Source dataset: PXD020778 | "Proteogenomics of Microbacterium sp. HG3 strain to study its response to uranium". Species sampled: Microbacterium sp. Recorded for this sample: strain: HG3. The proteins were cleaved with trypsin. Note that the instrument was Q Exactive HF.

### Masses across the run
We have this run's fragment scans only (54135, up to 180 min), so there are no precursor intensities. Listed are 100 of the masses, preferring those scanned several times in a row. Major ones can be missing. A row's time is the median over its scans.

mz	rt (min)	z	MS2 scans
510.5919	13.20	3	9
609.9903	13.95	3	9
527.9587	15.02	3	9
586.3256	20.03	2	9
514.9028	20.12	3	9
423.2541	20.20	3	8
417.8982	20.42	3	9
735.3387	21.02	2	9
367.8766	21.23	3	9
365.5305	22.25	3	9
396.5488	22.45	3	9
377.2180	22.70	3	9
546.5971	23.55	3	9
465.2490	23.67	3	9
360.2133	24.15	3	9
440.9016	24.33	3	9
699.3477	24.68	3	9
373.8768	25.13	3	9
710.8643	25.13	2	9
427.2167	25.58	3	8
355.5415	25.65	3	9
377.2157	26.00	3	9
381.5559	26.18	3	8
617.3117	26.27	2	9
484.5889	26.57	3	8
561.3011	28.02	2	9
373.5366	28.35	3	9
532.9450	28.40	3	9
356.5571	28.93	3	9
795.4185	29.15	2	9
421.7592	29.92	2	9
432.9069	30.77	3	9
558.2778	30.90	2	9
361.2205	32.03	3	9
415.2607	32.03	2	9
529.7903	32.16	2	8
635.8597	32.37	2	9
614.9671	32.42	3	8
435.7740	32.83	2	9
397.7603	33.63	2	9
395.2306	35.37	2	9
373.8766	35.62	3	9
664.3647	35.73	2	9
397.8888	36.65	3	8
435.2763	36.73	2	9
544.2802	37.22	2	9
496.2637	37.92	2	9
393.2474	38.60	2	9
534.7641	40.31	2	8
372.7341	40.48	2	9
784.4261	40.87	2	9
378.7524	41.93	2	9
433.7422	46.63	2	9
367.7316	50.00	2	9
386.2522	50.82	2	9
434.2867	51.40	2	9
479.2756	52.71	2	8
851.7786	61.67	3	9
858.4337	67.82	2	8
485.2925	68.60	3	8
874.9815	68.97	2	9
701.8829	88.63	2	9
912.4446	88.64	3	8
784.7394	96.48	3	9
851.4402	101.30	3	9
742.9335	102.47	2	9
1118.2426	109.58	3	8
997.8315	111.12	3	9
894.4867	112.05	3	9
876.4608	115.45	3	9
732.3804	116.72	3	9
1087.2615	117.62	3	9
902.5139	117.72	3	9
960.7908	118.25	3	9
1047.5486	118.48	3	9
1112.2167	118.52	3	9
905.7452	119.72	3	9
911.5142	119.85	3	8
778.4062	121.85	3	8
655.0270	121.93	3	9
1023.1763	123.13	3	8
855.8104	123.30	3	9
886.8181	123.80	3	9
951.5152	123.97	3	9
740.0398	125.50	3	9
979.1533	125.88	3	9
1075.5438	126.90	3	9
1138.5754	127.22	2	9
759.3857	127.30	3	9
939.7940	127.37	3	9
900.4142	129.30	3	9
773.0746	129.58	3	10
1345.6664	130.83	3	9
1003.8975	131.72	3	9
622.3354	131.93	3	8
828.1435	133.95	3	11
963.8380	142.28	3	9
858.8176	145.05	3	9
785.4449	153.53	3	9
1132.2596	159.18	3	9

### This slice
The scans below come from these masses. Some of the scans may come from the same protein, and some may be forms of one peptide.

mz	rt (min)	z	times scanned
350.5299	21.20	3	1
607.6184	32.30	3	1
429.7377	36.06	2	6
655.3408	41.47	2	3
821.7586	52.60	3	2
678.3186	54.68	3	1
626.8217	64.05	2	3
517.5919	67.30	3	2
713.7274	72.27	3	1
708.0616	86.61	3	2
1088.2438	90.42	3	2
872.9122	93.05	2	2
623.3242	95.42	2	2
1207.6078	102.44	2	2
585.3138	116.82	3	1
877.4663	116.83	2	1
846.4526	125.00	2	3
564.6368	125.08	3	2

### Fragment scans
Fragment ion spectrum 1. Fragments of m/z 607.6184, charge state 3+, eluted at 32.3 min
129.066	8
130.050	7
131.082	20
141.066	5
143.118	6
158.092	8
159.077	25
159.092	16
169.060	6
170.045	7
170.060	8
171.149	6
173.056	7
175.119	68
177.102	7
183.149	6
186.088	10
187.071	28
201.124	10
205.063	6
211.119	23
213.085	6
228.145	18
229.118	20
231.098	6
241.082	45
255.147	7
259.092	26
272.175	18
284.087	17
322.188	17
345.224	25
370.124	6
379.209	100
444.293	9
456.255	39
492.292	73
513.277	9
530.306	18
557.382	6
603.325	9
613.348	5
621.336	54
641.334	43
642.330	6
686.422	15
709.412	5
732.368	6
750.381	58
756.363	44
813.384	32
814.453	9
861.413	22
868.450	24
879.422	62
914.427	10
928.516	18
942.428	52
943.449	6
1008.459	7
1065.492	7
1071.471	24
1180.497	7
Peaks accounted for: y3 (379.209), y4 (492.292), y1 (175.119), y7 (879.422), y6 (750.381), y5 (621.336), b9 (942.428), int(EE-H2O) (241.082), b7 (756.363), b6 (641.334), b4 (456.255), b8 (813.384), int(EG) (187.071), int(EE) (259.092), int(EG-CO) (159.077), b10 (1071.471), b2-NH3 (211.119), y7-H2O (861.413), int(VE) (229.118), b2 (228.145), y2 (322.188), int(GQ) (186.088), int(VE-CO) (201.124), a9 (914.427), y5-H2O (603.325), b5 (513.277), y1-NH3 (158.092), y8 (1008.459), int(DG) (173.056), y9 (1065.492), y6-H2O (732.368), int(EG-H2O) (169.060), int(EE-CO) (231.098)
Peptide call: ARVEGQDGEEEELGFR
Probability correct: 0.99
Next best: n/a

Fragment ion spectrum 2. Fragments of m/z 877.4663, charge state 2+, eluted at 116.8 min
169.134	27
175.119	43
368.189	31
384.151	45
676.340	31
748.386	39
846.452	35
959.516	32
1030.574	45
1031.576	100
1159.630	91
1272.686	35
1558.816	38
Peaks accounted for: y10 (1030.574), int(PGND) (384.151), y1 (175.119), y8 (846.452), y9 (959.516), b4 (368.189), y6 (676.340), a2 (169.134)
Peptide call: VPGNDLQALVALAEGMR
Probability correct: 0.90
Next best: n/a
From: Alpha/beta hydrolase (NMQ05_17625, A0ACD4B601, Microbacterium maritypicum)

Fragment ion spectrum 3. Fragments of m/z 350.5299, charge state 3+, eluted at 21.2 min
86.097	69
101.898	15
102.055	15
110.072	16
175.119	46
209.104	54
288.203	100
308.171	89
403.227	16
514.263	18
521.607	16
Peaks accounted for: y2 (288.203), b3 (308.171), imm(L/I) (86.097), b2 (209.104), y1 (175.119), y4-H2O (514.263), y3 (403.227), imm(H) (110.072), imm(E) (102.055)
Peptide call: AHVLPEDIR
Probability correct: 0.99
Next best: n/a

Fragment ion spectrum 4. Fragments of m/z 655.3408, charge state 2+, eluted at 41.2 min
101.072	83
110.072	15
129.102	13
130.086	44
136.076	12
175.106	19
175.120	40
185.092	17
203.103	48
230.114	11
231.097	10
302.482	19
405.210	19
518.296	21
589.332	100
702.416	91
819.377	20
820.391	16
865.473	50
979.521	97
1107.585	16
Peaks accounted for: y5 (589.332), y8 (979.521), y6 (702.416), imm(Q) (101.072), y7 (865.473), b2 (203.103), y1 (175.120), y4 (518.296), a2 (175.106), y3 (405.210), b2-H2O (185.092), y9 (1107.585), imm(Y) (136.076), int(TQ) (230.114), int(TE) (231.097)
Peptide call: TTQNYIALTER
Probability correct: 0.99
Next best: n/a
From: Alpha/beta hydrolase (NMQ05_17625, A0ACD4B601, Microbacterium maritypicum)

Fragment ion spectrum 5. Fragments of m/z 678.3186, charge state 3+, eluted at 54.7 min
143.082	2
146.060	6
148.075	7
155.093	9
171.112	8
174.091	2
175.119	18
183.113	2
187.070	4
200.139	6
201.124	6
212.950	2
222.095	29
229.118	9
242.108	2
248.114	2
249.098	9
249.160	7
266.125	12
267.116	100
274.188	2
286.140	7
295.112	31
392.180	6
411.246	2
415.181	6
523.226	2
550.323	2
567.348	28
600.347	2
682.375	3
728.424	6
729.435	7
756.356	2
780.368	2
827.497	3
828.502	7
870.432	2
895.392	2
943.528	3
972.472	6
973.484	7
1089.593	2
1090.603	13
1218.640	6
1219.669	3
Peaks accounted for: a2 (267.116), b2 (295.112), y4 (567.348), y1 (175.119), int(ID) (229.118), int(LG) (171.112), int(DLG) (286.140), int(YID) (392.180), int(DLGE) (415.181), int(ID-CO) (201.124), int(GE) (187.070), y5 (682.375), y2 (274.188), b4 (523.226), y4-NH3 (550.323), y6-NH3 (780.368)
Peptide call: MYIDLGEVAEDDDHRVR
Probability correct: 0.90
Next best: n/a
From: a variant or close relative of 3-hydroxybenzoate 4-monooxygenase (F6W70_14600, A0AAD3ZYF2, Microbacterium maritypicum)

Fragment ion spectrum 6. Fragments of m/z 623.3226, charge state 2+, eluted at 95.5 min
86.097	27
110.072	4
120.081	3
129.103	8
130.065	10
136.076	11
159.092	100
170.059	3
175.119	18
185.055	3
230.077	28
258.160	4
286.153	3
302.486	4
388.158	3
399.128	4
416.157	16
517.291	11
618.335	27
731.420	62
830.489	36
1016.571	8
Peaks accounted for: imm(W) (159.092), y6 (731.420), y7 (830.489), b2 (230.077), y5 (618.335), imm(L/I) (86.097), y1 (175.119), b3 (416.157), y4 (517.291), y8 (1016.571), int(WV-CO) (258.160), b3-NH3 (399.128), int(WV) (286.153), a3 (388.158)
Peptide call: DNWVLTGWVR
Probability correct: 0.99
Next best: n/a
From: Alpha/beta hydrolase (NMQ05_17625, A0ACD4B601, Microbacterium maritypicum)

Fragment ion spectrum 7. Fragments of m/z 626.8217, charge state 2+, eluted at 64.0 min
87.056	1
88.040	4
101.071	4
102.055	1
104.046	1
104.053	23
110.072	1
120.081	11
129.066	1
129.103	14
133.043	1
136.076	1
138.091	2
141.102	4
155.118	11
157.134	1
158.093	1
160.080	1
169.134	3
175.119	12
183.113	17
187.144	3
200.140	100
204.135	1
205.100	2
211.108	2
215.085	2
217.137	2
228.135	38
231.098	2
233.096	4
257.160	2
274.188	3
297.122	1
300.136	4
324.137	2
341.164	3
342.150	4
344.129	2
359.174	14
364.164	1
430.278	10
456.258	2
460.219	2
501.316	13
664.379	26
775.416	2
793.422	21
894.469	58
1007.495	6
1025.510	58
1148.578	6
Peaks accounted for: a2 (200.140), y8 (894.469), y9 (1025.510), b2 (228.135), y6 (664.379), imm(M) (104.053), y7 (793.422), b3 (359.174), y5 (501.316), y1 (175.119), y4 (430.278), y9-H2O (1007.495), int(MT) (233.096), int(AG-CO) (101.071), b3-NH3 (342.150), y2 (274.188), b3-H2O (341.164), y7-H2O (775.416), int(TE) (231.098), y2-NH3 (257.160), b2-NH3 (211.108), int(MT-CO) (205.100), int(MT-H2O) (215.085), b4 (460.219), imm(Y) (136.076), imm(E) (102.055), y1-NH3 (158.093), a1 (87.056), int(AG) (129.066)
Peptide call: NLMTEYAGVVR
Probability correct: 0.99
Next best: n/a

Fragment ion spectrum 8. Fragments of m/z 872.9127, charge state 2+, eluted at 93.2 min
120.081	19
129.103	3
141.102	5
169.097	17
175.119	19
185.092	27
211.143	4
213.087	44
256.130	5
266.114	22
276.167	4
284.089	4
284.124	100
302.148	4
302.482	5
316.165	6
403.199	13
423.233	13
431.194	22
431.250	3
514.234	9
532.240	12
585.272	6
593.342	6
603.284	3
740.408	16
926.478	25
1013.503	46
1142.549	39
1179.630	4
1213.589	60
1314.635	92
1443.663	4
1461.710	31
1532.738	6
Peaks accounted for: b3 (284.124), y12 (1314.635), y11 (1213.589), y9 (1013.503), b2 (213.087), y10 (1142.549), y13 (1461.710), a2 (185.092), y8 (926.478), b4 (431.194), b3-H2O (266.114), y1 (175.119), imm(F) (120.081), int(PA) (169.097), y6 (740.408), y3 (423.233), a4 (403.199), b5 (532.240), b5-H2O (514.234), y5 (593.342), y14 (1532.738), int(PAF) (316.165), b6-H2O (585.272), a3 (256.130), int(PA-CO) (141.102), y2 (276.167), b6 (603.284)
Peptide call: DPAFTAESGEFGIFTR
Probability correct: 0.99
Next best: n/a

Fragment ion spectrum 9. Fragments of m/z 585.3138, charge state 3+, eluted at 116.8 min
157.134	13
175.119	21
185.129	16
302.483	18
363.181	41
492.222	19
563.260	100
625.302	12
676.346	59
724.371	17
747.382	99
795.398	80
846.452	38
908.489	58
The same neutral mass as scan 2, at another charge and at about the same time. Shared peaks include that scan's y1, y6 and y8.
Peaks accounted for: y5 (563.260), y7 (747.382), b8 (795.398), y6 (676.346), b9 (908.489), y3 (363.181), y8 (846.452), y1 (175.119), y4 (492.222), b7 (724.371), int(AL) (185.129), int(AL-CO) (157.134)
Peptide call: VPGNDLQALVALAEGMR
Probability correct: 0.99
Next best: n/a
From: Alpha/beta hydrolase (NMQ05_17625, A0ACD4B601, Microbacterium maritypicum)

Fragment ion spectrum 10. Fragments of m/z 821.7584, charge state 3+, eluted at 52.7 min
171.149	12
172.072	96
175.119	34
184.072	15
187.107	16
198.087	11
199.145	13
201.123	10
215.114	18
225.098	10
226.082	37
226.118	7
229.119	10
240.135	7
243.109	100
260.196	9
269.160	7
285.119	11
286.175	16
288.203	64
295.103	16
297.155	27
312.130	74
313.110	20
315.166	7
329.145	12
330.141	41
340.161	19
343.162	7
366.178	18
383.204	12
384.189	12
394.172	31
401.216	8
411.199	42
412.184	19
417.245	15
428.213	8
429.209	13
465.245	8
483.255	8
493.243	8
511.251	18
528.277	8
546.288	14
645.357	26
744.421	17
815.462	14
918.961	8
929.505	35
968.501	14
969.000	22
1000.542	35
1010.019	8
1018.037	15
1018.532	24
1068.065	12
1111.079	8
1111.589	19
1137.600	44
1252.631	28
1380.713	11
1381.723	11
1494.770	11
Peaks accounted for: b3 (243.109), b2 (172.072), b4-H2O (312.130), y2 (288.203), y10 (1137.600), b5-H2O (411.199), b4 (330.141), b3-NH3 (226.082), y8 (929.505), y9 (1000.542), y1 (175.119), y11 (1252.631), y5 (645.357), y18++ isotope (1018.532), y17++ isotope (969.000), y20++ isotope (1111.589), b5-NH3 (412.184), a3 (215.114), b6-NH3 (511.251), y6 (744.421), int(SVV) (286.175), int(SV) (187.107), y3 (417.245), y18++ (1018.037), y7 (815.462), y4 (546.288), y17++ (968.501), int(VV) (199.145), b5 (429.209), int(VV-CO) (171.149), int(VND) (329.145), y13 (1494.770), y12 isotope (1381.723), y12 (1380.713), b3-H2O (225.098), int(DL) (229.119), int(DL-CO) (201.123), b6 (528.277), int(VVND) (428.213), y20++ (1111.079), y16++ (918.961), a5 (401.216), int(GASV) (315.166), int(NDL) (343.162)
Peptide call: NGASVVVNDLNKDHANAVVEEIR
Probability correct: 0.99
Next best: n/a

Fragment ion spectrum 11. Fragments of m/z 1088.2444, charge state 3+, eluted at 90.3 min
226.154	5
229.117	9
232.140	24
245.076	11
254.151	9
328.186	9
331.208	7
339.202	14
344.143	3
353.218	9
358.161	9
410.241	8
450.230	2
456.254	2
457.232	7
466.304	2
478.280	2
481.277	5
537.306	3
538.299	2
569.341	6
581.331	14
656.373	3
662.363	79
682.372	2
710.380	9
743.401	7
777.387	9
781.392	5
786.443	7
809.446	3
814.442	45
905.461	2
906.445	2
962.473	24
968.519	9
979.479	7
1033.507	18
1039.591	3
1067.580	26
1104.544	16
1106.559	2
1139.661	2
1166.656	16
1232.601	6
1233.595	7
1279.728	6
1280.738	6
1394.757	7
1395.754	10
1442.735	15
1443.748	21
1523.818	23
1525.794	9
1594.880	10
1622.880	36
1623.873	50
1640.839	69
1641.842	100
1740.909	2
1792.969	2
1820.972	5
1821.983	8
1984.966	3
Peaks accounted for: y16 isotope (1641.842), y6 (662.363), y16 (1640.839), b16 isotope (1623.873), b8 (814.442), b16 (1622.880), b11 (1067.580), y9 (962.473), y2 (232.140), b15 (1523.818), y14 isotope (1443.748), y10 (1033.507), y11 (1104.544), b12 (1166.656), y14 (1442.735), int(PLQ) (339.202), int(PGVVLD) (581.331), int(DE) (245.076), b14 isotope (1395.754), a16 (1594.880), y15-H2O (1525.794), int(EV) (229.117), int(PGV) (254.151), int(PGVV) (353.218), y7 (777.387), int(LDE) (358.161), int(VLD) (328.186), b10 (968.519), b18 isotope (1821.983), int(PLQA) (410.241), b14 (1394.757), y3 (331.208), a8 (786.443), y12 isotope (1233.595), int(VLDE) (457.232), b7 (743.401), b5 (569.341), b13 isotope (1280.738), y12 (1232.601), b13 (1279.728), b18 (1820.972), int(PLQAA) (481.277), int(DEV) (344.143), a11 (1039.591), int(PTPLQ) (537.306), b6 (656.373), int(PGVVL) (466.304), int(PLQAAG) (538.299), b4 (456.254), y8 (905.461), y4 (478.280), a18 (1792.969)
Peptide call: AREVLSSAPGVVLDEVPTPLQAAGQDPSFVGR
Probability correct: 0.99
Next best: n/a

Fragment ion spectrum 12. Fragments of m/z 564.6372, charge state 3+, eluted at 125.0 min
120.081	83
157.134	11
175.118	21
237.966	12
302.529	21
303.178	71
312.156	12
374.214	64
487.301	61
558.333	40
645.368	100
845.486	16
Peaks accounted for: y7 (645.368), imm(F) (120.081), y3 (303.178), y4 (374.214), y5 (487.301), y6 (558.333), y1 (175.118), y9 (845.486), b3-H2O (312.156)
Peptide call: ESLFGALESLSAIAGAR
Probability correct: 0.90
Next best: n/a

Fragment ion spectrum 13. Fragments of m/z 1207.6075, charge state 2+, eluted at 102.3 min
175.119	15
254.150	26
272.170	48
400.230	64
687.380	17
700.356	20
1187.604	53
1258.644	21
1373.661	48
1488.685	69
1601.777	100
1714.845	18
Peaks accounted for: y16 (1601.777), y15 (1488.685), y4 (400.230), y12 (1187.604), y2 (272.170), y14 (1373.661), b3-H2O (254.150), y13 (1258.644), b7 (700.356), y17 (1714.845), y7 (687.380), y1 (175.119)
Peptide call: GTILEDAILDDAGENSLSSIGAPR
Probability correct: 0.90
Next best: n/a

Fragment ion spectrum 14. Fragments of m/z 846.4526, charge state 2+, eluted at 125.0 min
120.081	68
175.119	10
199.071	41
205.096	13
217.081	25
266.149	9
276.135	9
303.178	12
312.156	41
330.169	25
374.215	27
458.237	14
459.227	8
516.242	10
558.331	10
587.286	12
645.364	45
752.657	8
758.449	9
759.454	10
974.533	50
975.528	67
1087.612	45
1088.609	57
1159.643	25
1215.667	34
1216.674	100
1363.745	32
The same neutral mass as scan 12, at another charge and at about the same time. Shared peaks include that scan's y1, y3, y4, y6 and y7.
Peaks accounted for: imm(F) (120.081), y11 isotope (1088.609), y10 (974.533), y11 (1087.612), y7 (645.364), b2-H2O (199.071), b3-H2O (312.156), y13 (1215.667), y4 (374.215), b3 (330.169), b2 (217.081), int(FG) (205.096), b6-H2O (587.286), y3 (303.178), b5-H2O (516.242), y1 (175.119), y6 (558.331), y8 (758.449), int(FGA) (276.135), b4-H2O (459.227)
Peptide call: ESLFGALESLSAIAGAR
Probability correct: 0.99
Next best: n/a

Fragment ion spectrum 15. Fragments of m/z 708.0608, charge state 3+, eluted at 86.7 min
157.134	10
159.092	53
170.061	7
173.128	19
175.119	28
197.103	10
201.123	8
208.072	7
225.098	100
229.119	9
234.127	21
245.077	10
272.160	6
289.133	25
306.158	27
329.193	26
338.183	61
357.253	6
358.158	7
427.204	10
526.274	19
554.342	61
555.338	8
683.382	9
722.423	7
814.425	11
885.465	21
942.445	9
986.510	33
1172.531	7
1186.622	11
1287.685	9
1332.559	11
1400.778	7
Peaks accounted for: b2 (225.098), b3 (338.183), y5 (554.342), y9 (986.510), y1 (175.119), y3 (329.193), y8 (885.465), int(SI-CO) (173.128), y7 (814.425), y11 (1186.622), a2 (197.103), y12 (1287.685), y6 (683.382), int(SI) (201.123), y13 (1400.778), b7 (722.423), int(LTG) (272.160)
Peptide call: SHLLTGLLTSITAMEPKPGR
Probability correct: 0.99
Next best: n/a

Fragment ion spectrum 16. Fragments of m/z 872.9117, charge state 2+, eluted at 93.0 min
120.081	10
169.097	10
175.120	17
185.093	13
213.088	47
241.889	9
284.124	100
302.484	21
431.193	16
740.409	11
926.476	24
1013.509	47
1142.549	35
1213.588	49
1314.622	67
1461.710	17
Same precursor as scan 8 and at about the same time. Recurring here: scan 8's b4, y1, y6, y8, y9, y10, y11 and y13.
Peaks accounted for: b3 (284.124), y11 (1213.588), b2 (213.088), y9 (1013.509), y10 (1142.549), y8 (926.476), y13 (1461.710), y1 (175.120), b4 (431.193), a2 (185.093), y6 (740.409), int(PA) (169.097), imm(F) (120.081)
Peptide call: DPAFTAESGEFGIFTR
Probability correct: 0.99
Next best: n/a

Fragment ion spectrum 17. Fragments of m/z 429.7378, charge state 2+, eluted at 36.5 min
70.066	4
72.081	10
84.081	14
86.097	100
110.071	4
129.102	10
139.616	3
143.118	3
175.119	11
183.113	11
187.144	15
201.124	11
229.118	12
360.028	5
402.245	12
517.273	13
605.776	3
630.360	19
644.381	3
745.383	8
Peaks accounted for: imm(L/I) (86.097), y5 (630.360), y4 (517.273), b2 (229.118), y3 (402.245), a2 (201.124), y1 (175.119), imm(V) (72.081), y6 (745.383)
Peptide call: LDLDQVR
Probability correct: 0.50
Next best: IDLDQVR (confidence 0.50)
These differ only by I and L, which have the same mass.
From: Alpha/beta hydrolase (NMQ05_17625, A0ACD4B601, Microbacterium maritypicum)

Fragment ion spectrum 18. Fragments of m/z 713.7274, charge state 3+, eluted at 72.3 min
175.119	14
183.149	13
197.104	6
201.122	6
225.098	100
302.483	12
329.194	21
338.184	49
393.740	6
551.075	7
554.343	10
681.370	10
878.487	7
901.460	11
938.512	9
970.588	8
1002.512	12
Peaks accounted for: b2 (225.098), b3 (338.184), y3 (329.194), y1 (175.119), y9 (1002.512), y8 (901.460), y5 (554.343), y9-CH4SO (938.512), a2 (197.104)
Peptide call: SHLLTGLLTSITAM(ox)EPKPGR at M+1
Probability correct: 0.90
Next best: n/a

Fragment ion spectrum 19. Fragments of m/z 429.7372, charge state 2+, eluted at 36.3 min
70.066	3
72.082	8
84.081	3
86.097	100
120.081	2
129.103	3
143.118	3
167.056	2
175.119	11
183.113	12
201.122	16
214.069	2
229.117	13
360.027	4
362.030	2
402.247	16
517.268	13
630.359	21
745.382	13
Peaks accounted for: imm(L/I) (86.097), y5 (630.359), a2 (201.122), y3 (402.247), y6 (745.382), y4 (517.268), b2 (229.117), y1 (175.119), imm(V) (72.082)
Peptide call: LDLDQVR
Probability correct: 0.50
Next best: IDLDQVR (confidence 0.50)
These differ only by I and L, which have the same mass.
From: Alpha/beta hydrolase (NMQ05_17625, A0ACD4B601, Microbacterium maritypicum)

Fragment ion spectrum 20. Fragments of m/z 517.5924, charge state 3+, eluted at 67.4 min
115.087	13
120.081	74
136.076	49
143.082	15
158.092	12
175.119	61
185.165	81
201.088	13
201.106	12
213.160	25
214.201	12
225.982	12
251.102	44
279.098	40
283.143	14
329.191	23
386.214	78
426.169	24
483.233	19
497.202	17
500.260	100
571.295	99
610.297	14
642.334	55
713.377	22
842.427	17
Peaks accounted for: y5 (500.260), y6 (571.295), a2 (185.165), y4 (386.214), imm(F) (120.081), y1 (175.119), y7 (642.334), imm(Y) (136.076), int(DY-CO) (251.102), int(DY) (279.098), b2 (213.160), int(DYF) (426.169), y3 (329.191), y8 (713.377), y5-NH3 (483.233), int(DYFA) (497.202), int(AA) (143.082), int(AA-CO) (115.087), int(AE) (201.088), y1-NH3 (158.092)
Peptide call: VLDYFAEAAANGPGR
Probability correct: 0.99
Next best: n/a
From: 3-hydroxybenzoate 4-monooxygenase (F6W70_14600, A0AAD3ZYF2, Microbacterium maritypicum)

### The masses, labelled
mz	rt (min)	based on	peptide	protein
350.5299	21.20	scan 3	AHVLPEDIR	-
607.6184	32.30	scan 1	ARVEGQDGEEEELGFR	-
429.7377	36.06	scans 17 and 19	LDLDQVR (I or L uncertain)	Alpha/beta hydrolase (A0ACD4B601)
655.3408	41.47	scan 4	TTQNYIALTER	Alpha/beta hydrolase (A0ACD4B601)
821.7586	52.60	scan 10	NGASVVVNDLNKDHANAVVEEIR	-
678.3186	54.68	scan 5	MYIDLGEVAEDDDHRVR	a variant or close relative of 3-hydroxybenzoate 4-monooxygenase (A0AAD3ZYF2)
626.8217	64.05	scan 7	NLMTEYAGVVR	-
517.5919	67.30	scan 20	VLDYFAEAAANGPGR	3-hydroxybenzoate 4-monooxygenase (A0AAD3ZYF2)
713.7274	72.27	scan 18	SHLLTGLLTSITAM(ox)EPKPGR at M+1	-
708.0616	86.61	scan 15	SHLLTGLLTSITAMEPKPGR	-
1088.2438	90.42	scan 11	AREVLSSAPGVVLDEVPTPLQAAGQDPSFVGR	-
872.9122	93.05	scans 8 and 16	DPAFTAESGEFGIFTR	-
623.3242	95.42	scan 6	DNWVLTGWVR	Alpha/beta hydrolase (A0ACD4B601)
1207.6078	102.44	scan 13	GTILEDAILDDAGENSLSSIGAPR	-
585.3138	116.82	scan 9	VPGNDLQALVALAEGMR	Alpha/beta hydrolase (A0ACD4B601)
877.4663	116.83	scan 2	VPGNDLQALVALAEGMR	Alpha/beta hydrolase (A0ACD4B601)
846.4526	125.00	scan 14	ESLFGALESLSAIAGAR	-
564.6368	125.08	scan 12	ESLFGALESLSAIAGAR	-

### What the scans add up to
- Scans 2, 4, 6, 9, 17 and 19: 4 peptides of Alpha/beta hydrolase (NMQ05_17625, A0ACD4B601, Microbacterium maritypicum). These scans cover residues 50-59, 149-155 and 168-195 of its 266 residues.
- Scans 5 and 20: 2 peptides of 3-hydroxybenzoate 4-monooxygenase (F6W70_14600, A0AAD3ZYF2, Microbacterium maritypicum) or of its close relatives.